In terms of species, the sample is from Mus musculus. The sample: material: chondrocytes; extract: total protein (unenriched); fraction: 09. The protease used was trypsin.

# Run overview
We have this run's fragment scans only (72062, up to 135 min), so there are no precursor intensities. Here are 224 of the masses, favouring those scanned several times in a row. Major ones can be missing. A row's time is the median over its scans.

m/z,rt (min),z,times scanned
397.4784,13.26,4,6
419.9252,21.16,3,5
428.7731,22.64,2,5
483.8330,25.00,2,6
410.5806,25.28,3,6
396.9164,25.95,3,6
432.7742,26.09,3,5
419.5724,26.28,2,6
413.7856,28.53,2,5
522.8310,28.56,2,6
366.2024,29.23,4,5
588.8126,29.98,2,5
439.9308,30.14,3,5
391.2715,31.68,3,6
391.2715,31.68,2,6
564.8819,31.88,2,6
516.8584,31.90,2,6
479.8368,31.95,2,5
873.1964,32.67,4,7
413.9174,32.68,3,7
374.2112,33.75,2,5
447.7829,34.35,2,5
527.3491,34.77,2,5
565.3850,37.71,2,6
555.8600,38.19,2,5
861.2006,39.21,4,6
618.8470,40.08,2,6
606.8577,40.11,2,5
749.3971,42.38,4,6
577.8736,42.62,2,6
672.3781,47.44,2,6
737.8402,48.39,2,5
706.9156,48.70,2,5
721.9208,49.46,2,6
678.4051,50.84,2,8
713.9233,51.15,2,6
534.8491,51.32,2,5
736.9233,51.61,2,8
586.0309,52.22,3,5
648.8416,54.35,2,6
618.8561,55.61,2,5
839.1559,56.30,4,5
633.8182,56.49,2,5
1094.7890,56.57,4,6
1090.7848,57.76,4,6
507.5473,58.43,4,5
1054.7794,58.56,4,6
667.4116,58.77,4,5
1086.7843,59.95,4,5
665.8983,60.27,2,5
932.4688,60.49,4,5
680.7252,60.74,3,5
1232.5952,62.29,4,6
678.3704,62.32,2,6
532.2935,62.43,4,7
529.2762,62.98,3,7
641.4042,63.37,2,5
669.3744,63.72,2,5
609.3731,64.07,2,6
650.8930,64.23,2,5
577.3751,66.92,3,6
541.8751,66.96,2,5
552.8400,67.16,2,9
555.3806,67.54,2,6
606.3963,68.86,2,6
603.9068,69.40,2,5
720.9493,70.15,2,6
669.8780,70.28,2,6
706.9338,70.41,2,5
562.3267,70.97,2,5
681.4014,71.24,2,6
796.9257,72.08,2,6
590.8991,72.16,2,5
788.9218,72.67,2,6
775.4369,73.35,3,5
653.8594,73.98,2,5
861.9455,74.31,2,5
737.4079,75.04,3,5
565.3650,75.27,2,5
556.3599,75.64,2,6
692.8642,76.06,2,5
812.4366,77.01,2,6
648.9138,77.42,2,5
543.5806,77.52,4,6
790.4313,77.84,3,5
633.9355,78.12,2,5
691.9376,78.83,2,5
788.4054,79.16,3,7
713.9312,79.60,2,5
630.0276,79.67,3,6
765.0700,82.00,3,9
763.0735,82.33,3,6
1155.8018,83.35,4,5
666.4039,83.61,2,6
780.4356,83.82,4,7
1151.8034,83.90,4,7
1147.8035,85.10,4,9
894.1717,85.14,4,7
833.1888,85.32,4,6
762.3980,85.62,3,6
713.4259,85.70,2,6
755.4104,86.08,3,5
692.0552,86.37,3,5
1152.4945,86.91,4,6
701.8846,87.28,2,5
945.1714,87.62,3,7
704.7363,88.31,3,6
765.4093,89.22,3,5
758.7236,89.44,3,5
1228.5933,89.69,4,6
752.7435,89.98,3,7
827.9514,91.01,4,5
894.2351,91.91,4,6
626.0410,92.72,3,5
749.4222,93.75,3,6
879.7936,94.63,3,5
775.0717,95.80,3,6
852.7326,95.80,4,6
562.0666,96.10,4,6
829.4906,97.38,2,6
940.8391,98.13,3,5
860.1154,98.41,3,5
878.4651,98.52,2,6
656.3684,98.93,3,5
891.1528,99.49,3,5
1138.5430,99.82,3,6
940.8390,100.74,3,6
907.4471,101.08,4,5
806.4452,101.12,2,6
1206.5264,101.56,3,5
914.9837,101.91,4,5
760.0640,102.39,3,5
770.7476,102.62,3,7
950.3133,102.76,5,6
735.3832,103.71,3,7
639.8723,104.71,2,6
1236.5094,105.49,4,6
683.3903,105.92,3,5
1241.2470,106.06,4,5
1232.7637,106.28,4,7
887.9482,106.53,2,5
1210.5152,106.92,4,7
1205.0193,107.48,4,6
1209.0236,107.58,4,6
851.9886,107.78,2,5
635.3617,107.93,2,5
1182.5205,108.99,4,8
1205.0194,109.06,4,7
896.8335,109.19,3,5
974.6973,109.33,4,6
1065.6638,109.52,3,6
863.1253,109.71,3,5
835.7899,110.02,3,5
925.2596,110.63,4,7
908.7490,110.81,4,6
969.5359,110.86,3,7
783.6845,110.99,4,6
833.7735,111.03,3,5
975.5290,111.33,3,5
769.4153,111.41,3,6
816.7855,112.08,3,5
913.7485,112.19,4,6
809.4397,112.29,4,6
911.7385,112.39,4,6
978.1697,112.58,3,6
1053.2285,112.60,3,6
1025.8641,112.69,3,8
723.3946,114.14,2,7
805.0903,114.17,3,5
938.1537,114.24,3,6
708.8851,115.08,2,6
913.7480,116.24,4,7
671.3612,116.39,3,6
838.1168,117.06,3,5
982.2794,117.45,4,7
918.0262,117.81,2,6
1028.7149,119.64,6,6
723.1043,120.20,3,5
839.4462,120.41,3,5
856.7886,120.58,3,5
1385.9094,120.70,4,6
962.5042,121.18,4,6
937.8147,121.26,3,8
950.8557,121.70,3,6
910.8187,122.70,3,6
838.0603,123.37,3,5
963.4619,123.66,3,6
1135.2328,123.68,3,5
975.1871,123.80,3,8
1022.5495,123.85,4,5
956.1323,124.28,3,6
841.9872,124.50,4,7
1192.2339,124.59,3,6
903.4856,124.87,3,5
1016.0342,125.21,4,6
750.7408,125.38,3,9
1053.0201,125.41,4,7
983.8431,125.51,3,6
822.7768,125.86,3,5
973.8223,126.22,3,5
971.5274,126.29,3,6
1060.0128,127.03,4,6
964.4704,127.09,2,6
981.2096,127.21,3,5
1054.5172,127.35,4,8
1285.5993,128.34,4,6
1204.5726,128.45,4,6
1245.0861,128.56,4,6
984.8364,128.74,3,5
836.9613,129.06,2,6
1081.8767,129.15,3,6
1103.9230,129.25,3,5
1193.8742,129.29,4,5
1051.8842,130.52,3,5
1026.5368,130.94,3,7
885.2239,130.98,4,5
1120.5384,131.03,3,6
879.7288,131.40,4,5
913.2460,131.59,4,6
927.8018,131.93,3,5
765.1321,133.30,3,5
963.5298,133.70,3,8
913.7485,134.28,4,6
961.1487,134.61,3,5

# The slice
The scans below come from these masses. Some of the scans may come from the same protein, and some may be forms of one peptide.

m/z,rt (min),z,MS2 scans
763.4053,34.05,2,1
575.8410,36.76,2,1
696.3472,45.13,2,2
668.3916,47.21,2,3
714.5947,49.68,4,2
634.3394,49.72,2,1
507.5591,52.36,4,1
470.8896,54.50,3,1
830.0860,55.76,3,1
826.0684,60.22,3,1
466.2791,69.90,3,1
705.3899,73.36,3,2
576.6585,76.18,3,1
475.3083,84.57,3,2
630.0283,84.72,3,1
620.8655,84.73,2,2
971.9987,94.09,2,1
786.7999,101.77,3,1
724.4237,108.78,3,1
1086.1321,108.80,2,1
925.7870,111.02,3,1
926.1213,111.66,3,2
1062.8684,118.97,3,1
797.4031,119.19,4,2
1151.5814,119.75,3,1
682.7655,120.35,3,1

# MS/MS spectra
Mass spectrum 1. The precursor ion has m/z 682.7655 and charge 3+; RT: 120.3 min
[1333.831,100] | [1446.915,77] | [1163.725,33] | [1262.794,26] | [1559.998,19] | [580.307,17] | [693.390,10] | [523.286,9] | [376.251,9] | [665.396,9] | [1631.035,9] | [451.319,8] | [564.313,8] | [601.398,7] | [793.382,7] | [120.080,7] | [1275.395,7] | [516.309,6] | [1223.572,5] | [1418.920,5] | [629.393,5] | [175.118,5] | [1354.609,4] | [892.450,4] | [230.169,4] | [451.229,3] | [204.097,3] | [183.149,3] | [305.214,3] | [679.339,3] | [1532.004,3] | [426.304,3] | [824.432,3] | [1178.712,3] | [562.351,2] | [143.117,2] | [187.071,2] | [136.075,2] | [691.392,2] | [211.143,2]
Fragment ions: [(204.097, "y2 +AN"), (1163.725, "b5"), (1262.794, "b6 +V"), (1333.831, "b7 +A"), (1446.915, "b8 +L"), (1559.998, "b9 +L"), (1631.035, "b10 +A"), (187.071, "y2-NH3"), (1418.920, "a8"), (1532.004, "a9"), (305.214, "intact tag")]
Best candidate: [TMTpro]-LK[TMTpro]PTDVALLAVIAN
Match confidence: high
From: Signal recognition particle subunit SRP72 (Srp72, F8VQC1)

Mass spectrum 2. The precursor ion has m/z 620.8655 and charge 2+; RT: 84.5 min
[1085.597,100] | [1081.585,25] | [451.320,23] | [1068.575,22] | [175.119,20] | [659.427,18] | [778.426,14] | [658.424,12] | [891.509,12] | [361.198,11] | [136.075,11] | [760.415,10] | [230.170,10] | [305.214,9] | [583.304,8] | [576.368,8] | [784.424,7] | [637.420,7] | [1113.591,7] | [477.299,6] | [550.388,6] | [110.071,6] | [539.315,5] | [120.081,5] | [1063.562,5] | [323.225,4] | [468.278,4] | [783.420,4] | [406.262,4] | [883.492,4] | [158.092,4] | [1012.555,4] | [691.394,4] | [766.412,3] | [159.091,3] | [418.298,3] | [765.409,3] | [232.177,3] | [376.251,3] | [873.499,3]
Fragment ions: [(175.119, "y1 +R"), (658.424, "y6"), (468.278, "b1 +[TMTpro]-Y"), (583.304, "b2 +D"), (783.420, "b4 +LS"), (158.092, "y1-NH3"), (765.409, "b4-H2O"), (136.075, "immonium Y"), (305.214, "intact tag")]
Best candidate: [TMTpro]-YDLSVLAR
Match confidence: high
From: Cation-independent mannose-6-phosphate receptor (Igf2r, Q07113)

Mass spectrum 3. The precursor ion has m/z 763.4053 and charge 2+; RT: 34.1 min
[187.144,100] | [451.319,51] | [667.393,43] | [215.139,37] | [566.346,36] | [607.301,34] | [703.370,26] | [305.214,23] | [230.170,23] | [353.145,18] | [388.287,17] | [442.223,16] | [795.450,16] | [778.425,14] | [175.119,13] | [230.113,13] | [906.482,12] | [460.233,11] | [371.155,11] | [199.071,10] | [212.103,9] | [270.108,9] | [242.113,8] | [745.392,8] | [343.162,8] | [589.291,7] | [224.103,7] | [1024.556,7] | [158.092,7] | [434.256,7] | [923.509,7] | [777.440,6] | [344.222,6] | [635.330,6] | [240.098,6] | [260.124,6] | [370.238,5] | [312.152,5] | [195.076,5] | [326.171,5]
Fragment ions: [(451.319, "y1 +K[TMTpro]"), (566.346, "y2 +D"), (667.393, "y3 +T"), (795.450, "y4 +Q"), (923.509, "y5 +Q"), (1024.556, "y6 +T"), (215.139, "b2 +TI"), (777.440, "y4-H2O"), (778.425, "y4-NH3"), (906.482, "y5-NH3"), (326.171, "b3-H2O"), (187.144, "a2"), (212.103, "int(TQ-H2O)"), (230.113, "int(TQ)"), (242.113, "int(SAT-H2O)"), (260.124, "int(SAT)"), (305.214, "intact tag")]
Best candidate: TIESATQQTDK[TMTpro]
Match confidence: high
From: Signal recognition particle subunit SRP72 (Srp72, F8VQC1)

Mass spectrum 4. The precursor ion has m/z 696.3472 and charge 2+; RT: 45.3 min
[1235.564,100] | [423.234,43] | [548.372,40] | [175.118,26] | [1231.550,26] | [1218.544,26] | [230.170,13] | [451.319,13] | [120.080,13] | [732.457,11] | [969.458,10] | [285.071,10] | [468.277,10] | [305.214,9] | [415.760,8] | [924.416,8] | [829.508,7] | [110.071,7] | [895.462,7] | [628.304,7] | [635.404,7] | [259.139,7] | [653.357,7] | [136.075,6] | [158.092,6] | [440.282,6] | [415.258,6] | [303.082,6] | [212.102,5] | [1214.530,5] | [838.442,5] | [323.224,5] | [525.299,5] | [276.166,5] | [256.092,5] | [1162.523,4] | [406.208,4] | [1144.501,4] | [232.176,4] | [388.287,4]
Fragment ions: [(175.118, "y1 +R"), (276.166, "y2 +T"), (423.234, "y3 +F"), (924.416, "y8"), (468.277, "b1 +[TMTpro]-Y"), (525.299, "b2 +G"), (653.357, "b3 +Q"), (969.458, "b6 +NSD"), (158.092, "y1-NH3"), (259.139, "y2-NH3"), (406.208, "y3-NH3"), (440.282, "a1"), (120.080, "immonium F"), (136.075, "immonium Y"), (305.214, "intact tag")]
Best candidate: [TMTpro]-YGQNSDFTR
Match confidence: high
From: Signal recognition particle subunit SRP72 (Srp72, F8VQC1)

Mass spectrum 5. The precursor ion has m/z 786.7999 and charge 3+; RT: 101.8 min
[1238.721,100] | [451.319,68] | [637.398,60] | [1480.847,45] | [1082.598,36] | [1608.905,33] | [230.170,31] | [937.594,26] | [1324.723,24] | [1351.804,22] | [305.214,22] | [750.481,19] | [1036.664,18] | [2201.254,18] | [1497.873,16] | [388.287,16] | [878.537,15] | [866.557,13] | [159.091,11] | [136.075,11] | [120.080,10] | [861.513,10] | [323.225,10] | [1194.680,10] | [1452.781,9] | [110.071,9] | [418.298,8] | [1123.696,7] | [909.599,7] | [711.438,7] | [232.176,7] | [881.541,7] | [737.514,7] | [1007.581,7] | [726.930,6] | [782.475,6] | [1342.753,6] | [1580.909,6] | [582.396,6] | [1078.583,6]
Fragment ions: [(451.319, "y1 +K[TMTpro]"), (637.398, "y2 +W"), (750.481, "y3 +L"), (878.537, "y4 +Q"), (1007.581, "y5 +E"), (737.514, "b1 +[TMTpro]-K[TMTpro]"), (866.557, "b2 +E"), (937.594, "b3 +A"), (1036.664, "b4 +V"), (1123.696, "b5 +S"), (1238.721, "b6 +D"), (1351.804, "b7 +L"), (1480.847, "b8 +E"), (1608.905, "b9 +Q"), (909.599, "a3"), (1580.909, "a9"), (159.091, "immonium W"), (305.214, "intact tag")]
Best candidate: [TMTpro]-K[TMTpro]EAVSDLEQLWK[TMTpro]
Match confidence: high
From: Signal recognition particle subunit SRP72 (Srp72, F8VQC1)

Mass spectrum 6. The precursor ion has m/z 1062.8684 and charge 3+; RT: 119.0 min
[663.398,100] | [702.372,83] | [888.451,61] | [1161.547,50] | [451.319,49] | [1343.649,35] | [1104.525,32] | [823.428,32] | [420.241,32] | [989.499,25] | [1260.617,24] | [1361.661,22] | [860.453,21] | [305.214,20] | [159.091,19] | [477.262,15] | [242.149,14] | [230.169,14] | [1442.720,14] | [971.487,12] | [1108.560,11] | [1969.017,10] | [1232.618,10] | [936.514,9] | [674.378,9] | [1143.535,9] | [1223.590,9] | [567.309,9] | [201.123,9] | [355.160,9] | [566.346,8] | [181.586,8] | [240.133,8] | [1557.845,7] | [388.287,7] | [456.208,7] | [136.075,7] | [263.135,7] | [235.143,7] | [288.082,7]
Fragment ions: [(451.319, "y1 +K[TMTpro]"), (566.346, "y2 +D"), (663.398, "y3 +P"), (823.428, "y4 +C[Carbamidomethyl]"), (936.514, "y5 +L"), (1108.560, "y7 +GD"), (1223.590, "y8 +D"), (420.241, "b1 +[TMTpro]-D"), (477.262, "b2 +G"), (702.372, "b4 +PQ"), (888.451, "b5 +W"), (989.499, "b6 +T"), (1104.525, "b7 +D"), (1161.547, "b8 +G"), (1260.617, "b9 +V"), (1361.661, "b10 +T"), (971.487, "b6-H2O"), (1143.535, "b8-H2O"), (1343.649, "b10-H2O"), (1442.720, "b11-H2O"), (674.378, "a4"), (860.453, "a5"), (1232.618, "a9"), (201.123, "int(VT)"), (242.149, "int(LQ)"), (288.082, "int(DGD)"), (136.075, "immonium Y"), (159.091, "immonium W"), (305.214, "intact tag")]
Best candidate: [TMTpro]-DGPQWTDGVTVLQYVDGDLC[Carbamidomethyl]PDK[TMTpro]
Match confidence: high
From: Cation-independent mannose-6-phosphate receptor (Igf2r, Q07113)

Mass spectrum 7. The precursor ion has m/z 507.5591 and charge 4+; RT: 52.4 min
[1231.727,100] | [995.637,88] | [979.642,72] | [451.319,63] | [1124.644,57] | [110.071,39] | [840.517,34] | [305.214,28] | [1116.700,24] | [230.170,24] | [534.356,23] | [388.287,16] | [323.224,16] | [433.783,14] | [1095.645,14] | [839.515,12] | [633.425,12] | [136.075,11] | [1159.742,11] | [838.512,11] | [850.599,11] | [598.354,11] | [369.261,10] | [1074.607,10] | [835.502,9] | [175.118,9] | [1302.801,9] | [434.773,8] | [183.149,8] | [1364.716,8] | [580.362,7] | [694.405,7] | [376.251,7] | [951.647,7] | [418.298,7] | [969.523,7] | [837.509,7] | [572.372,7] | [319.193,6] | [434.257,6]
Fragment ions: [(451.319, "y1 +K[TMTpro]"), (598.354, "y2 +M[Oxidation]"), (369.261, "b1^2 +[TMTpro]-K[TMTpro]"), (850.599, "b2 +I"), (979.642, "b3 +E"), (1116.700, "b4 +H"), (1231.727, "b5 +D"), (534.356, "y2-CH4SO"), (633.425, "y3-CH4SO"), (951.647, "a3"), (110.071, "immonium H"), (305.214, "intact tag")]
Best candidate: [TMTpro]-K[TMTpro]IEHDVVM[Oxidation]K[TMTpro]
Match confidence: high
From: Leydig cell tumor 10 kDa protein homolog (D8Ertd738e, Q8R1F0)

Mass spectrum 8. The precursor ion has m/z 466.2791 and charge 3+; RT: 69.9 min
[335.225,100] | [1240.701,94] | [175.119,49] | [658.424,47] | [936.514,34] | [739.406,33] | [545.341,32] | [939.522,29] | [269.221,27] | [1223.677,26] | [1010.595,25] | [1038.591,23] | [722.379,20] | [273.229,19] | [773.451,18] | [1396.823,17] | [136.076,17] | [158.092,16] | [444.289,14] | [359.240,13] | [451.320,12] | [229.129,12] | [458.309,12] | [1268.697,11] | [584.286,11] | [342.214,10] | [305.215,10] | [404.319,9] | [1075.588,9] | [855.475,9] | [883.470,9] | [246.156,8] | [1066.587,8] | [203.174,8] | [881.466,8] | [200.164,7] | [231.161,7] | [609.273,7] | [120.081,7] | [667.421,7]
Relative to scan 2, this peptide measures about 156.10 Da heavier. Recurring here: scan 2's y1 and y6. Shifted by that mass: that scan's b2 to 739.406 (b3 here), b4 to 939.522 (b5 here).
Fragment ions: [(175.119, "y1 +R"), (246.156, "y2 +A"), (359.240, "y3 +L"), (458.309, "y4 +V"), (545.341, "y5 +S"), (658.424, "y6 +L"), (773.451, "y7 +D"), (936.514, "y8 +Y"), (231.161, "b1^2 +[TMTpro]-R"), (739.406, "b3 +YD"), (939.522, "b5 +LS"), (1038.591, "b6 +V"), (158.092, "y1-NH3"), (229.129, "y2-NH3"), (342.214, "y3-NH3"), (722.379, "b3-NH3"), (1010.595, "a6"), (1396.823, "prec"), (136.076, "immonium Y"), (305.215, "intact tag")]
Best candidate: [TMTpro]-RYDLSVLAR
Match confidence: high
From: Cation-independent mannose-6-phosphate receptor (Igf2r, Q07113)

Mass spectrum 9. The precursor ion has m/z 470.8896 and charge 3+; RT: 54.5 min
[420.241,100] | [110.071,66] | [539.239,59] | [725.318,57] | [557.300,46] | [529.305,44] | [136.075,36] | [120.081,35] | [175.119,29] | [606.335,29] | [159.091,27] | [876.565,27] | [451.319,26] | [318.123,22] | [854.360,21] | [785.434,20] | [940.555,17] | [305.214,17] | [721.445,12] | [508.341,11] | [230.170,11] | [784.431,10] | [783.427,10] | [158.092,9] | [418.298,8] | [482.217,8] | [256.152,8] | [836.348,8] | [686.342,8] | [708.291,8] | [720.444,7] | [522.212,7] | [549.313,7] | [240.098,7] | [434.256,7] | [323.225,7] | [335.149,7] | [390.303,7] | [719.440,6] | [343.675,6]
Fragment ions: [(175.119, "y1 +R"), (335.149, "y2 +C[Carbamidomethyl]"), (482.217, "y3 +F"), (539.239, "y4 +G"), (725.318, "y5 +W"), (854.360, "y6 +E"), (420.241, "b1 +[TMTpro]-D"), (557.300, "b2 +H"), (686.342, "b3 +E"), (343.675, "b3^2"), (158.092, "y1-NH3"), (318.123, "y2-NH3"), (522.212, "y4-NH3"), (708.291, "y5-NH3"), (836.348, "y6-H2O"), (529.305, "a2"), (110.071, "immonium H"), (120.081, "immonium F"), (159.091, "immonium W"), (305.214, "intact tag")]
Best candidate: [TMTpro]-DHEWGFC[Carbamidomethyl]R
Match confidence: high
From: Cation-independent mannose-6-phosphate receptor (Igf2r, Q07113)

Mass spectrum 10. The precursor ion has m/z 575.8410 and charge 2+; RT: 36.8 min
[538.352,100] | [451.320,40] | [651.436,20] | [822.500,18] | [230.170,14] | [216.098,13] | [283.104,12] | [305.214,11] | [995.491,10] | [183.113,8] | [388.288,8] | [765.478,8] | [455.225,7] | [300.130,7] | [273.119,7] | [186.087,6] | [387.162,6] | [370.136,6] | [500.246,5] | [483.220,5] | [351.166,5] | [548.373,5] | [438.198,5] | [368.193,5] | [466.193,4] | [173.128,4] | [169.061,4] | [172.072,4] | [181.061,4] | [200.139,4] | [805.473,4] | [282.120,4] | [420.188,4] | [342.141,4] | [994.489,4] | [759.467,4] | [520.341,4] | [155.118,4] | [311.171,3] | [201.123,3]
Fragment ions: [(451.320, "y1 +K[TMTpro]"), (538.352, "y2 +S"), (651.436, "y3 +I"), (765.478, "y4 +N"), (822.500, "y5 +G"), (201.123, "b2 +IS"), (500.246, "b5 +QGN"), (520.341, "y2-H2O"), (805.473, "y5-NH3"), (183.113, "b2-H2O"), (311.171, "b3-H2O"), (368.193, "b4-H2O"), (483.220, "b5-NH3"), (173.128, "a2"), (172.072, "int(GN)"), (186.087, "int(QG)"), (216.098, "int(SQ)"), (273.119, "int(SQG)"), (300.130, "int(QGN)"), (387.162, "int(SQGN)"), (305.214, "intact tag")]
Best candidate: ISQGNISK[TMTpro]
Match confidence: high
From: Signal recognition particle subunit SRP72 (Srp72, F8VQC1)

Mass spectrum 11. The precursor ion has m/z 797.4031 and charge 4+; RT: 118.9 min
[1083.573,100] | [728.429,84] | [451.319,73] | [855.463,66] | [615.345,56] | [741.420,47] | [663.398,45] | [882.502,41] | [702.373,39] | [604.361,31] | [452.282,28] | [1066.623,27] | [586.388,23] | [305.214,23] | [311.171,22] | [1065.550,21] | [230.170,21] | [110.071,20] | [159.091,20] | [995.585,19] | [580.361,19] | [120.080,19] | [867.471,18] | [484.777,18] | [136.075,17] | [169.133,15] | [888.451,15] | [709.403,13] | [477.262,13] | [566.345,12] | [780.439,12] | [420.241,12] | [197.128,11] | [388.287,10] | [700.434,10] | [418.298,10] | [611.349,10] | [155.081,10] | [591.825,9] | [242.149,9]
Same neutral mass as scan 6, in a different charge state and at about the same time. The peaks in common include that scan's b1, b2, b4, b5, y1, y2 and y3.
Fragment ions: [(451.319, "y1 +K[TMTpro]"), (566.345, "y2 +D"), (663.398, "y3 +P"), (420.241, "b1 +[TMTpro]-D"), (477.262, "b2 +G"), (702.373, "b4 +PQ"), (888.451, "b5 +W"), (136.075, "immonium Y"), (159.091, "immonium W"), (305.214, "intact tag")]
Best candidate: [TMTpro]-DGPQWTDGVTVLQYVDGDLC[Carbamidomethyl]PDK[TMTpro]
Match confidence: fairly high
From: Cation-independent mannose-6-phosphate receptor (Igf2r, Q07113)

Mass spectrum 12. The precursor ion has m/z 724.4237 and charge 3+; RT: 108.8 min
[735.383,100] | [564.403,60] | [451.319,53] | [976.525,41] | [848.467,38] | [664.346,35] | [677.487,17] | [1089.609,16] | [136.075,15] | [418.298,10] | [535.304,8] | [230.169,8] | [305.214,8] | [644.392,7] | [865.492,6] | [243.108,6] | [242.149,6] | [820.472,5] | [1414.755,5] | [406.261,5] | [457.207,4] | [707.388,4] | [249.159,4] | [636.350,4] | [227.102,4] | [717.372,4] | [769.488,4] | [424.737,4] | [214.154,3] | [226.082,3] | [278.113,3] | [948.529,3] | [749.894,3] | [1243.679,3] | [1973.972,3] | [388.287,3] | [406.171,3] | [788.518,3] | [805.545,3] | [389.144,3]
Fragment ions: [(451.319, "y1 +K[TMTpro]"), (564.403, "y2 +I"), (677.487, "y3 +I"), (805.545, "y4 +Q"), (406.261, "b1 +[TMTpro]-T"), (535.304, "b2 +E"), (664.346, "b3 +E"), (735.383, "b4 +A"), (848.467, "b5 +L"), (976.525, "b6 +Q"), (1089.609, "b7 +L"), (788.518, "y4-NH3"), (717.372, "b4-H2O"), (636.350, "a3"), (707.388, "a4"), (820.472, "a5"), (948.529, "a6"), (214.154, "int(LQ-CO)"), (242.149, "int(LQ)"), (243.108, "int(NQ)"), (278.113, "int(YN)"), (406.171, "int(YNQ)"), (136.075, "immonium Y"), (305.214, "intact tag")]
Best candidate: [TMTpro]-TEEALQLYNQIIK[TMTpro]
Match confidence: high
From: Signal recognition particle subunit SRP72 (Srp72, F8VQC1)

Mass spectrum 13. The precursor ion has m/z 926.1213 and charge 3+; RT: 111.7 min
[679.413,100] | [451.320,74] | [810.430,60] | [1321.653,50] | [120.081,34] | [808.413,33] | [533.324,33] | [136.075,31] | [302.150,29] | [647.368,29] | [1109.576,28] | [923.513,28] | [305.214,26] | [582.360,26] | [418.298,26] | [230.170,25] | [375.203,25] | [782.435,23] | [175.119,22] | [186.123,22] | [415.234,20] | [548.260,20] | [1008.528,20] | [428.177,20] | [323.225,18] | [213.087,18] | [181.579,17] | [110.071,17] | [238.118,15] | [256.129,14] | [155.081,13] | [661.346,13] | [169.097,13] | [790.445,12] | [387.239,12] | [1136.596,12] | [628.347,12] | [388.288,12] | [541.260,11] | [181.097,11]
Fragment ions: [(175.119, "y1 +R"), (548.260, "y4 +NVC[Carbamidomethyl]"), (661.346, "y5 +I"), (808.413, "y6 +F"), (1008.528, "y8 +SL"), (1109.576, "y9 +T"), (1321.653, "y11 +PD"), (418.298, "b1 +[TMTpro]-L"), (533.324, "b2 +N[Deamidated]"), (647.368, "b4 +GG"), (810.430, "b5 +Y"), (923.513, "b6 +L"), (782.435, "a5"), (213.087, "int(DP)"), (375.203, "int(FIN)"), (120.081, "immonium F"), (136.075, "immonium Y"), (305.214, "intact tag")]
Best candidate: [TMTpro]-LN[Deamidated]GGYLVDDSDPDTSLFINVC[Carbamidomethyl]R with an M+1 precursor
Match confidence: fairly high
From: Cation-independent mannose-6-phosphate receptor (Igf2r, Q07113)

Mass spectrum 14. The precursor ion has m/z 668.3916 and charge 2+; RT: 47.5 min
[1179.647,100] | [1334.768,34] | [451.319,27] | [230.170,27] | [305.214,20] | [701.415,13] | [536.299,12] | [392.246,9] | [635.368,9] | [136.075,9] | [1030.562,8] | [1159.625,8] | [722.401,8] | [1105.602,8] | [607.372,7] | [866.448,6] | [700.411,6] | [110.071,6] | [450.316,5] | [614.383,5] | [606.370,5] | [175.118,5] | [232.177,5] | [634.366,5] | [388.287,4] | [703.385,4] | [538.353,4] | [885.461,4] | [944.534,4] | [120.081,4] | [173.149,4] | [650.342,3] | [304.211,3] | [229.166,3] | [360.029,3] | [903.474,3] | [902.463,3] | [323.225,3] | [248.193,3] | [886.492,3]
Fragment ions: [(451.319, "y1 +K[TMTpro]"), (614.383, "y2 +Y"), (701.415, "y3 +S"), (944.534, "y6 +SGV"), (392.246, "b1 +[TMTpro]-S"), (536.299, "b3 +SG"), (635.368, "b4 +V"), (722.401, "b5 +S"), (885.461, "b6 +Y"), (607.372, "a4"), (136.075, "immonium Y"), (305.214, "intact tag")]
Best candidate: [TMTpro]-SSGVSYK[TMTpro]
Match confidence: high
From: Cation-independent mannose-6-phosphate receptor (Igf2r, Q07113)

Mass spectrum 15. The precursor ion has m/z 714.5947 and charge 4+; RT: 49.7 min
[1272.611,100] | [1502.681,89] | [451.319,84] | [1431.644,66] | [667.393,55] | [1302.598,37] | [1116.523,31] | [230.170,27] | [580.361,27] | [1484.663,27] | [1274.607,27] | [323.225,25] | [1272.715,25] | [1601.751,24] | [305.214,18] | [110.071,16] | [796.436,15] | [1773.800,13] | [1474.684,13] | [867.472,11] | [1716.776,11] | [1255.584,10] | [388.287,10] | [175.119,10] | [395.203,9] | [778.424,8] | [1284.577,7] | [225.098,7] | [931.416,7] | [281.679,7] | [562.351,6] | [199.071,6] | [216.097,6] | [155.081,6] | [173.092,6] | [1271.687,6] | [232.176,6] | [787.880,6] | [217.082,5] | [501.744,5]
Fragment ions: [(451.319, "y1 +K[TMTpro]"), (580.361, "y2 +E"), (667.393, "y3 +S"), (796.436, "y4 +E"), (867.472, "y5 +A"), (501.744, "b6^2"), (1116.523, "b7 +N"), (1302.598, "b8 +W"), (1431.644, "b9 +E"), (1502.681, "b10 +A"), (1601.751, "b11 +V"), (1716.776, "b12 +D"), (1773.800, "b13 +G"), (562.351, "y2-H2O"), (281.679, "y2-H2O^2"), (778.424, "y4-H2O"), (1484.663, "b10-H2O"), (1274.607, "a8"), (1474.684, "a10"), (199.071, "int(SE-H2O)"), (216.097, "int(SQ)"), (217.082, "int(SE)"), (110.071, "immonium H"), (305.214, "intact tag")]
Best candidate: [TMTpro]-HSESEQNWEAVDGSQAESEK[TMTpro]
Match confidence: high
From: Cation-independent mannose-6-phosphate receptor (Igf2r, Q07113)

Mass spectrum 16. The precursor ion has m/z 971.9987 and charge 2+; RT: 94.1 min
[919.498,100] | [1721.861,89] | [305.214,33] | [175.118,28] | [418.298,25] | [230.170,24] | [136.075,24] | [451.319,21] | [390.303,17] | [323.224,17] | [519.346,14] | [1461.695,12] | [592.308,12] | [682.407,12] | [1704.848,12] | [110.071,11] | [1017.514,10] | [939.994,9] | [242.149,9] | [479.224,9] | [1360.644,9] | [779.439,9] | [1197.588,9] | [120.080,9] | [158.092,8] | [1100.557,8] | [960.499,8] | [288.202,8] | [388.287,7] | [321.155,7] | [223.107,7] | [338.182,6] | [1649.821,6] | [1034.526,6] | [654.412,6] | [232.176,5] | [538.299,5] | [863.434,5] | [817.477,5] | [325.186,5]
Fragment ions: [(175.118, "y1 +R"), (338.182, "y2 +Y"), (538.299, "y4 +LS"), (779.439, "y6 +IQ"), (418.298, "b1 +[TMTpro]-L"), (519.346, "b2 +T"), (682.407, "b3 +Y"), (960.499, "b5 +YD"), (1017.514, "b6 +G"), (158.092, "y1-NH3"), (321.155, "y2-NH3"), (919.498, "y8-CH4SO"), (1034.526, "y9-CH4SO"), (1197.588, "y10-CH4SO"), (1360.644, "y11-CH4SO"), (1461.695, "y12-CH4SO"), (1100.557, "b7-CH4SO"), (390.303, "a1"), (654.412, "a3"), (939.994, "prec-CH4SO^2"), (136.075, "immonium Y"), (305.214, "intact tag")]
Best candidate: [TMTpro]-LTYYDGM[Oxidation]IQLSYR
Match confidence: high
From: Cation-independent mannose-6-phosphate receptor (Igf2r, Q07113)

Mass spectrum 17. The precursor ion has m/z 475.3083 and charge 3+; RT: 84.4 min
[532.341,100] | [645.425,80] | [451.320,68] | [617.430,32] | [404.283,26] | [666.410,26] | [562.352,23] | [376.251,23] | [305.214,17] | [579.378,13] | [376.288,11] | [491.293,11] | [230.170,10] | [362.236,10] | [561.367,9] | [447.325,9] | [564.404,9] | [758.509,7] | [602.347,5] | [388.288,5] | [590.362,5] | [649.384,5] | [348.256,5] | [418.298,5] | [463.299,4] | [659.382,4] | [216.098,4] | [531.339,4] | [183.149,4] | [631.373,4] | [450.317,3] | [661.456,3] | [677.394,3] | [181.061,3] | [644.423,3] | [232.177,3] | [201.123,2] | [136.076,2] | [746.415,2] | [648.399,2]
Fragment ions: [(451.320, "y1 +K[TMTpro]"), (579.378, "y2 +Q"), (666.410, "y3 +S"), (404.283, "b1 +[TMTpro]-V"), (532.341, "b3 +AG"), (645.425, "b4 +L"), (758.509, "b5 +L"), (561.367, "y2-H2O"), (562.352, "y2-NH3"), (648.399, "y3-H2O"), (649.384, "y3-NH3"), (376.288, "a1"), (447.325, "a2"), (617.430, "a4"), (201.123, "int(LS)"), (216.098, "int(SQ)"), (305.214, "intact tag")]
Best candidate: [TMTpro]-VAGLLSQK[TMTpro]
Match confidence: high
From: Cation-independent mannose-6-phosphate receptor (Igf2r, Q07113)

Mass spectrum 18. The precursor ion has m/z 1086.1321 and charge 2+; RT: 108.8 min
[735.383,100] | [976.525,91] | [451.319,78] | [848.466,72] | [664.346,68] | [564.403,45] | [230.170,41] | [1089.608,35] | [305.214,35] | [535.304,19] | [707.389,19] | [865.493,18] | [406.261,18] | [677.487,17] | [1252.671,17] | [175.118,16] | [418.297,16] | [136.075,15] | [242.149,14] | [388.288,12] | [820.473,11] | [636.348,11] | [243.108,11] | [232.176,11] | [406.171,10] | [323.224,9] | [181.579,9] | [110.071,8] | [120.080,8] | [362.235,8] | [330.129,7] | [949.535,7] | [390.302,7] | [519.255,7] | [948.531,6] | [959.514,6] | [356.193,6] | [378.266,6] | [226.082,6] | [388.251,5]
The same neutral mass as scan 12, in a different charge state and at about the same time. The peaks in common include that scan's b3, b4, b5, b6, b7, y1, y2 and y3.
Fragment ions: [(451.319, "y1 +K[TMTpro]"), (564.403, "y2 +I"), (677.487, "y3 +I"), (406.261, "b1 +[TMTpro]-T"), (535.304, "b2 +E"), (664.346, "b3 +E"), (735.383, "b4 +A"), (848.466, "b5 +L"), (976.525, "b6 +Q"), (1089.608, "b7 +L"), (1252.671, "b8 +Y"), (378.266, "a1"), (636.348, "a3"), (707.389, "a4"), (820.473, "a5"), (948.531, "a6"), (242.149, "int(LQ)"), (243.108, "int(NQ)"), (330.129, "int(EEA)"), (356.193, "int(NQI)"), (406.171, "int(YNQ)"), (519.255, "int(QLYN)"), (136.075, "immonium Y"), (305.214, "intact tag"), (949.535, "a6 iso1")]
Best candidate: [TMTpro]-TEEALQLYNQIIK[TMTpro]
Match confidence: high
From: Signal recognition particle subunit SRP72 (Srp72, F8VQC1)

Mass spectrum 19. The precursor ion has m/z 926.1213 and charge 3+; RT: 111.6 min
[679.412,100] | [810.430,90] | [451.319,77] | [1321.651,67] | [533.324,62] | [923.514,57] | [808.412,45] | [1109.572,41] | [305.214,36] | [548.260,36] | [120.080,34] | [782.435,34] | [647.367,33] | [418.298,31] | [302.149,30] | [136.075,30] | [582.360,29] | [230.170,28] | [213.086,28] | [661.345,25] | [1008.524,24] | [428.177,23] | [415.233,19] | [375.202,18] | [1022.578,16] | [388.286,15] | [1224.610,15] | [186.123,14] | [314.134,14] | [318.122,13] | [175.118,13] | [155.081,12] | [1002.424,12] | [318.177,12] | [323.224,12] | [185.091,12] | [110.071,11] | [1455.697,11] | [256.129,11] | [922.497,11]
Fragment ions: [(175.118, "y1 +R"), (548.260, "y4 +NVC[Carbamidomethyl]"), (661.345, "y5 +I"), (808.412, "y6 +F"), (1008.524, "y8 +SL"), (1109.572, "y9 +T"), (1224.610, "y10 +D"), (1321.651, "y11 +P"), (418.298, "b1 +[TMTpro]-L"), (533.324, "b2 +N[Deamidated]"), (647.367, "b4 +GG"), (810.430, "b5 +Y"), (923.514, "b6 +L"), (1022.578, "b7 +V"), (318.122, "y2-NH3"), (782.435, "a5"), (185.091, "int(DP-CO)"), (213.086, "int(DP)"), (314.134, "int(PDT)"), (375.202, "int(FIN)"), (120.080, "immonium F"), (136.075, "immonium Y"), (305.214, "intact tag")]
Best candidate: [TMTpro]-LN[Deamidated]GGYLVDDSDPDTSLFINVC[Carbamidomethyl]R with an M+1 precursor
Match confidence: fairly high
From: Cation-independent mannose-6-phosphate receptor (Igf2r, Q07113)

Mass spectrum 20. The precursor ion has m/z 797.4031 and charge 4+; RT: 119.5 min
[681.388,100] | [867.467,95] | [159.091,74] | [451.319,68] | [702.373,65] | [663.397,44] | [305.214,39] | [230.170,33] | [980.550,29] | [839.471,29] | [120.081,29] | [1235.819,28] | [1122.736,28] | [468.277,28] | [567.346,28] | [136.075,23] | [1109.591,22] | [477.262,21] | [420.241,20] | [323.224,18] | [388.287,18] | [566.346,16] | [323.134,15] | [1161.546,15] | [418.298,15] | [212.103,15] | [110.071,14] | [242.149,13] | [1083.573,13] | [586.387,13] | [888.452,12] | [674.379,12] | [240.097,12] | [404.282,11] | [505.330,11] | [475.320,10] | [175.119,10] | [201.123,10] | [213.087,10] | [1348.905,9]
Same precursor as scan 11. Shared peaks include that scan's b1, b2, b4, b5, y1, y2 and y3.
Fragment ions: [(451.319, "y1 +K[TMTpro]"), (566.346, "y2 +D"), (663.397, "y3 +P"), (420.241, "b1 +[TMTpro]-D"), (477.262, "b2 +G"), (702.373, "b4 +PQ"), (888.452, "b5 +W"), (1161.546, "b8 +TDG"), (674.379, "a4"), (136.075, "immonium Y"), (159.091, "immonium W"), (305.214, "intact tag")]
Best candidate: [TMTpro]-DGPQWTDGVTVLQYVDGDLC[Carbamidomethyl]PDK[TMTpro]
Match confidence: fairly high
From: Cation-independent mannose-6-phosphate receptor (Igf2r, Q07113)

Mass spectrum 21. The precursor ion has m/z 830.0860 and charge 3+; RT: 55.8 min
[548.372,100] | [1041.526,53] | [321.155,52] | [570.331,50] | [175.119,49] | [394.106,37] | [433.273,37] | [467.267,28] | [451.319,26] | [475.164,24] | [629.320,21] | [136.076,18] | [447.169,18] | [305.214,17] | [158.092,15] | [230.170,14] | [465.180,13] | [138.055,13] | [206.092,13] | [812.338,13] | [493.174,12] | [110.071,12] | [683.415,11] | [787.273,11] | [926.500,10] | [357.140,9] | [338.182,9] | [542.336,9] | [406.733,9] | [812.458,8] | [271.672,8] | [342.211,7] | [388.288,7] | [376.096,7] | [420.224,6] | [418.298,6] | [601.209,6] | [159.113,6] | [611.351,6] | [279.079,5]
Fragment ions: [(451.319, "y1 +K[TMTpro]"), (548.372, "y2 +P"), (433.273, "b1 +[TMTpro]-Q"), (570.331, "b2 +H"), (683.415, "b3 +L"), (342.211, "b3^2"), (812.458, "b4 +E"), (406.733, "b4^2"), (926.500, "b5 +N"), (1041.526, "b6 +D"), (542.336, "a2"), (357.140, "int(DPGS)"), (601.209, "int(PGSN[Deamidated]ED)"), (110.071, "immonium H"), (305.214, "intact tag")]
Best candidate: [TMTpro]-QHLENDPGSN[Deamidated]EDADIPK[TMTpro]
Match confidence: fairly high
From: Thioredoxin-like protein 1 (Txnl1, Q8CDN6)

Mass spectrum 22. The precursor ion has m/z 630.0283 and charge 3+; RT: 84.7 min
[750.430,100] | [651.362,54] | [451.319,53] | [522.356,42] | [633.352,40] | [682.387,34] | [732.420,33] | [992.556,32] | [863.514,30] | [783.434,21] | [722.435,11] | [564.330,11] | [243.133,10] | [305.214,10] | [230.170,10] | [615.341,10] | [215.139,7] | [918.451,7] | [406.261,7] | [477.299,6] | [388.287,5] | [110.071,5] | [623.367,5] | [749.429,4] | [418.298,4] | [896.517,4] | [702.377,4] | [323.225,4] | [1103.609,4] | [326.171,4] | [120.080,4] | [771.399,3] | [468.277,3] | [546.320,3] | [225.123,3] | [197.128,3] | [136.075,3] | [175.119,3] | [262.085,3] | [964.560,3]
Fragment ions: [(451.319, "y1 +K[TMTpro]"), (522.356, "y2 +A"), (682.387, "y3 +C[Carbamidomethyl]"), (783.434, "y4 +T"), (896.517, "y5 +L"), (406.261, "b1 +[TMTpro]-T"), (477.299, "b2 +A"), (564.330, "b3 +S"), (651.362, "b4 +S"), (750.430, "b5 +V"), (863.514, "b6 +I"), (992.556, "b7 +E"), (546.320, "b3-H2O"), (633.352, "b4-H2O"), (732.420, "b5-H2O"), (623.367, "a4"), (722.435, "a5"), (964.560, "a7"), (197.128, "int(LT-H2O)"), (215.139, "int(LT)"), (225.123, "int(IE-H2O)"), (243.133, "int(IE)"), (262.085, "int(TC[Carbamidomethyl])"), (305.214, "intact tag")]
Best candidate: [TMTpro]-TASSVIELTC[Carbamidomethyl]AK[TMTpro]
Match confidence: high
From: Cation-independent mannose-6-phosphate receptor (Igf2r, Q07113)

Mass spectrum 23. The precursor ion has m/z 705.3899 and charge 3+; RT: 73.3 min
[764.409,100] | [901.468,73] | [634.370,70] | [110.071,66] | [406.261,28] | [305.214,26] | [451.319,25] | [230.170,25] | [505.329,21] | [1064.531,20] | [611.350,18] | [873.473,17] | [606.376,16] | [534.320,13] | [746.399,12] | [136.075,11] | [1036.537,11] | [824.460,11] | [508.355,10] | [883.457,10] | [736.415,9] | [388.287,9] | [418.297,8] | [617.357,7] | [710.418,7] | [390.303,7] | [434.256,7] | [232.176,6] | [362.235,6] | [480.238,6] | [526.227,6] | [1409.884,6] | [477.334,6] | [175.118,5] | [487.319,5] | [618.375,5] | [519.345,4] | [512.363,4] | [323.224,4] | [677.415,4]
Fragment ions: [(451.319, "y1 +K[TMTpro]"), (611.350, "y2 +C[Carbamidomethyl]"), (710.418, "y3 +V"), (824.460, "y4 +N"), (406.261, "b1 +[TMTpro]-T"), (534.320, "b3 +GA"), (764.409, "b5 +TE"), (901.468, "b6 +H"), (1064.531, "b7 +Y"), (617.357, "b4-H2O"), (746.399, "b5-H2O"), (883.457, "b6-H2O"), (736.415, "a5"), (873.473, "a6"), (1036.537, "a7"), (110.071, "immonium H"), (136.075, "immonium Y"), (305.214, "intact tag")]
Best candidate: [TMTpro]-TGATEHYLINVC[Carbamidomethyl]K[TMTpro]
Match confidence: high
From: Cation-independent mannose-6-phosphate receptor (Igf2r, Q07113)

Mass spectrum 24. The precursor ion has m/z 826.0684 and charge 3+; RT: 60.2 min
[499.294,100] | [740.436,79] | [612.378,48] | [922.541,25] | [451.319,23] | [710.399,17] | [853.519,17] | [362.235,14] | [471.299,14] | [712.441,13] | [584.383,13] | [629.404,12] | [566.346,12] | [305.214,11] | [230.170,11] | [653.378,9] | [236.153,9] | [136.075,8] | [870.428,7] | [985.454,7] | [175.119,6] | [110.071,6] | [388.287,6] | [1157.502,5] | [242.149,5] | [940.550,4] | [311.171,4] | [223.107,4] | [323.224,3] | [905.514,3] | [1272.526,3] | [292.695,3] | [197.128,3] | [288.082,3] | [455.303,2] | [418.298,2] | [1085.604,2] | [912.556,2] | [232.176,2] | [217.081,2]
Fragment ions: [(451.319, "y1 +K[TMTpro]"), (566.346, "y2 +D"), (653.378, "y3 +S"), (710.399, "y4 +G"), (870.428, "y5 +C[Carbamidomethyl]"), (985.454, "y6 +D"), (1157.502, "y8 +GD"), (1272.526, "y9 +D"), (362.235, "b1 +[TMTpro]-G"), (499.294, "b2 +H"), (612.378, "b3 +I"), (740.436, "b4 +Q"), (853.519, "b5 +L"), (940.550, "b6 +S"), (922.541, "b6-H2O"), (1085.604, "b7-H2O"), (471.299, "a2"), (584.383, "a3"), (712.441, "a4"), (912.556, "a6"), (217.081, "int(TD)"), (242.149, "int(IQ)"), (288.082, "int(DGD)"), (110.071, "immonium H"), (136.075, "immonium Y"), (305.214, "intact tag")]
Best candidate: [TMTpro]-GHIQLSYTDGDDC[Carbamidomethyl]GSDK[TMTpro]
Match confidence: high
From: Cation-independent mannose-6-phosphate receptor (Igf2r, Q07113)

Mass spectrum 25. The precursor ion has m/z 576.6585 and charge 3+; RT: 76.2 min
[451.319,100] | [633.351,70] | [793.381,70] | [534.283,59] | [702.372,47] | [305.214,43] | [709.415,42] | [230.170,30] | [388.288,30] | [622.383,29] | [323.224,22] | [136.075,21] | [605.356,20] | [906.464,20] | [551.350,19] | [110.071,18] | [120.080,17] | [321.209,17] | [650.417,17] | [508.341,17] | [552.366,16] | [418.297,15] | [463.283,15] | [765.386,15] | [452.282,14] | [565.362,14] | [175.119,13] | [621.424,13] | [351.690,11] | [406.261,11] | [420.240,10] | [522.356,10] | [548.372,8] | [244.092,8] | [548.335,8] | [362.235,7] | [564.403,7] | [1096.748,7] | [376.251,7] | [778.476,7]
Fragment ions: [(451.319, "y1 +K[TMTpro]"), (565.362, "y2 +N"), (622.383, "y3 +G"), (709.415, "y4 +S"), (420.240, "b1 +[TMTpro]-D"), (534.283, "b3 +GG"), (633.351, "b4 +V"), (793.381, "b5 +C[Carbamidomethyl]"), (906.464, "b6 +L"), (548.335, "y2-NH3"), (605.356, "y3-NH3"), (765.386, "a5"), (305.214, "intact tag")]
Best candidate: [TMTpro]-DGGVC[Carbamidomethyl]LLSGNK[TMTpro]
Match confidence: high
From: Cation-independent mannose-6-phosphate receptor (Igf2r, Q07113)

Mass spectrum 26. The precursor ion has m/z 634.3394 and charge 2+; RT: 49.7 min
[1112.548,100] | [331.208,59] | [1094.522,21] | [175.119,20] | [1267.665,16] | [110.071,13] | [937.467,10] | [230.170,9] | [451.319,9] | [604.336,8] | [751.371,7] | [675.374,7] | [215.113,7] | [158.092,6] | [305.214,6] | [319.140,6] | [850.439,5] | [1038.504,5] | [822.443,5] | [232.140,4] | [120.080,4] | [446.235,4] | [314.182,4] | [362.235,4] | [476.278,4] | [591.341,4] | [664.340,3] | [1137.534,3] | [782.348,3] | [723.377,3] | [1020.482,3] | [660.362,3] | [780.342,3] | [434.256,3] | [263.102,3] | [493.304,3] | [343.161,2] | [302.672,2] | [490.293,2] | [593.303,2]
Fragment ions: [(175.119, "y1 +R"), (232.140, "y2 +G"), (331.208, "y3 +V"), (446.235, "y4 +D"), (593.303, "y5 +F"), (664.340, "y6 +A"), (362.235, "b1 +[TMTpro]-G"), (476.278, "b2 +N"), (604.336, "b3 +Q"), (675.374, "b4 +A"), (822.443, "b5 +F"), (937.467, "b6 +D"), (158.092, "y1-NH3"), (215.113, "y2-NH3"), (314.182, "y3-NH3"), (1267.665, "prec"), (120.080, "immonium F"), (305.214, "intact tag")]
Best candidate: [TMTpro]-GNQAFDVGR
Match confidence: high
From: Cation-independent mannose-6-phosphate receptor (Igf2r, Q07113)

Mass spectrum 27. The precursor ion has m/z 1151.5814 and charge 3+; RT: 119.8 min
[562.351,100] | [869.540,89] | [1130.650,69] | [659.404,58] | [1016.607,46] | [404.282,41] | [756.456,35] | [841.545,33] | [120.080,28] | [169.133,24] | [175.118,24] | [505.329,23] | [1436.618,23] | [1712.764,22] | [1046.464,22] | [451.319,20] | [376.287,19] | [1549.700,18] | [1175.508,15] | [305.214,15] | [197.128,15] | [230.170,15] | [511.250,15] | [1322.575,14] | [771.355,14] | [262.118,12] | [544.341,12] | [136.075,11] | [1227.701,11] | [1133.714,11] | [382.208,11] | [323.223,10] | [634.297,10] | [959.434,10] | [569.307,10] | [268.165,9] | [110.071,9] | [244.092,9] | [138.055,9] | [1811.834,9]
Fragment ions: [(175.118, "y1 +R"), (634.297, "y5"), (771.355, "y6 +H"), (959.434, "y8 +ST"), (1046.464, "y9 +S"), (1175.508, "y10 +E"), (1322.575, "y11 +F"), (1436.618, "y12 +N"), (1549.700, "y13 +L"), (1712.764, "y14 +Y"), (1811.834, "y15 +V"), (404.282, "b1 +[TMTpro]-V"), (505.329, "b2 +T"), (562.351, "b3 +G"), (659.404, "b4 +P"), (756.456, "b5 +P"), (869.540, "b6 +I"), (1016.607, "b7 +F"), (1130.650, "b8 +N"), (1227.701, "b9 +P"), (544.341, "b3-H2O"), (376.287, "a1"), (841.545, "a6"), (169.133, "int(PV-CO)"), (197.128, "int(PV)"), (244.092, "int(NE)"), (262.118, "int(FN)"), (268.165, "int(PVA)"), (382.208, "int(NPVA)"), (511.250, "int(PVANE)"), (569.307, "int(PPIFN)"), (110.071, "immonium H"), (120.080, "immonium F"), (136.075, "immonium Y"), (305.214, "intact tag")]
Best candidate: [TMTpro]-VTGPPIFNPVANEVYLNFESSTHC[Carbamidomethyl]LADR with an M+1 precursor
Match confidence: high
From: Cation-independent mannose-6-phosphate receptor (Igf2r, Q07113)

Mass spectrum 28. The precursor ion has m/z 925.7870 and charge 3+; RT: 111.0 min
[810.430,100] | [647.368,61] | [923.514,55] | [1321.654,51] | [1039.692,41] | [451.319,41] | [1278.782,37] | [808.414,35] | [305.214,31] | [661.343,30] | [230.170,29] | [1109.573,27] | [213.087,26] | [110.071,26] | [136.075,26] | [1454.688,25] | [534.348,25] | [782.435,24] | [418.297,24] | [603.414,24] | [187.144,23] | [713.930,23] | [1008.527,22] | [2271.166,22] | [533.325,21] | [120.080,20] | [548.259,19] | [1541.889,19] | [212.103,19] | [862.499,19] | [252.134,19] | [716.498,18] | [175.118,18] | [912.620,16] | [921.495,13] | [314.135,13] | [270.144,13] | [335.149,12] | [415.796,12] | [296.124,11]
Fragment ions: [(175.118, "y1 +R"), (335.149, "y2 +C[Carbamidomethyl]"), (548.259, "y4 +NV"), (661.343, "y5 +I"), (808.414, "y6 +F"), (921.495, "y7 +L"), (1008.527, "y8 +S"), (1109.573, "y9 +T"), (1321.654, "y11 +PD"), (418.297, "b1 +[TMTpro]-L"), (533.325, "b2 +N[Deamidated]"), (647.368, "b4 +GG"), (810.430, "b5 +Y"), (923.514, "b6 +L"), (1454.688, "b11"), (782.435, "a5"), (213.087, "int(DP)"), (296.124, "int(PDT-H2O)"), (314.135, "int(PDT)"), (120.080, "immonium F"), (136.075, "immonium Y"), (305.214, "intact tag")]
Best candidate: [TMTpro]-LN[Deamidated]GGYLVDDSDPDTSLFINVC[Carbamidomethyl]R
Match confidence: high
From: Cation-independent mannose-6-phosphate receptor (Igf2r, Q07113)

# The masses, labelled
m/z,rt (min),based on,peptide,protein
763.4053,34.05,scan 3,TIESATQQTDK[TMTpro],Srp72
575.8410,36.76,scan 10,ISQGNISK[TMTpro],Srp72
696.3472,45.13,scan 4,[TMTpro]-YGQNSDFTR,Srp72
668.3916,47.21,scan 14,[TMTpro]-SSGVSYK[TMTpro],Igf2r
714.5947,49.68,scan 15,[TMTpro]-HSESEQNWEAVDGSQAESEK[TMTpro],Igf2r
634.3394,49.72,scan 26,[TMTpro]-GNQAFDVGR,Igf2r
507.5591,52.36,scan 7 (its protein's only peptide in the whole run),[TMTpro]-K[TMTpro]IEHDVVM[Oxidation]K[TMTpro],D8Ertd738e (rests on one peptide)
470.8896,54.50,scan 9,[TMTpro]-DHEWGFC[Carbamidomethyl]R,Igf2r
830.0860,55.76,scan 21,[TMTpro]-QHLENDPGSN[Deamidated]EDADIPK[TMTpro],Txnl1
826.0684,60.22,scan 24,[TMTpro]-GHIQLSYTDGDDC[Carbamidomethyl]GSDK[TMTpro],Igf2r
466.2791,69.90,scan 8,[TMTpro]-RYDLSVLAR,Igf2r
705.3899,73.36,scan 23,[TMTpro]-TGATEHYLINVC[Carbamidomethyl]K[TMTpro],Igf2r
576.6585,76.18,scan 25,[TMTpro]-DGGVC[Carbamidomethyl]LLSGNK[TMTpro],Igf2r
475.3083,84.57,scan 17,[TMTpro]-VAGLLSQK[TMTpro],Igf2r
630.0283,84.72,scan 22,[TMTpro]-TASSVIELTC[Carbamidomethyl]AK[TMTpro],Igf2r
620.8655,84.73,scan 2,[TMTpro]-YDLSVLAR,Igf2r
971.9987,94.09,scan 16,[TMTpro]-LTYYDGM[Oxidation]IQLSYR,Igf2r
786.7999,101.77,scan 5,[TMTpro]-K[TMTpro]EAVSDLEQLWK[TMTpro],Srp72
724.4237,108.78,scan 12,[TMTpro]-TEEALQLYNQIIK[TMTpro],Srp72
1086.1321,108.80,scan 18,[TMTpro]-TEEALQLYNQIIK[TMTpro],Srp72
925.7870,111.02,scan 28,[TMTpro]-LN[Deamidated]GGYLVDDSDPDTSLFINVC[Carbamidomethyl]R,Igf2r
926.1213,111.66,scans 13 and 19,[TMTpro]-LN[Deamidated]GGYLVDDSDPDTSLFINVC[Carbamidomethyl]R with an M+1 precursor,Igf2r
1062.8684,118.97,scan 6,[TMTpro]-DGPQWTDGVTVLQYVDGDLC[Carbamidomethyl]PDK[TMTpro],Igf2r
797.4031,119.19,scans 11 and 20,[TMTpro]-DGPQWTDGVTVLQYVDGDLC[Carbamidomethyl]PDK[TMTpro],Igf2r
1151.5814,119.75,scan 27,[TMTpro]-VTGPPIFNPVANEVYLNFESSTHC[Carbamidomethyl]LADR with an M+1 precursor,Igf2r
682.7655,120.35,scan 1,[TMTpro]-LK[TMTpro]PTDVALLAVIAN,Srp72

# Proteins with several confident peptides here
- Scans 1, 3, 4, 5, 10, 12 and 18: 6 peptides of Signal recognition particle subunit SRP72 (Srp72, F8VQC1). These scans cover residues 21-29, 100-110, 242-268, 384-391 and 464-475 of its 671 residues.
- Scans 2, 6, 8, 9, 11, 13, 14, 15, 16, 17, 19, 20, 22, 23, 24, 25, 26, 27 and 28: 15 peptides of Cation-independent mannose-6-phosphate receptor (Igf2r, Q07113). These scans cover residues 187-208, 234-242, 478-506, 554-570, 691-703, 1287-1294, 1390-1402, 1435-1457, 1720-1747, 1845-1855, 1929-1936, 2080-2091 and 2336-2342 of its 2483 residues.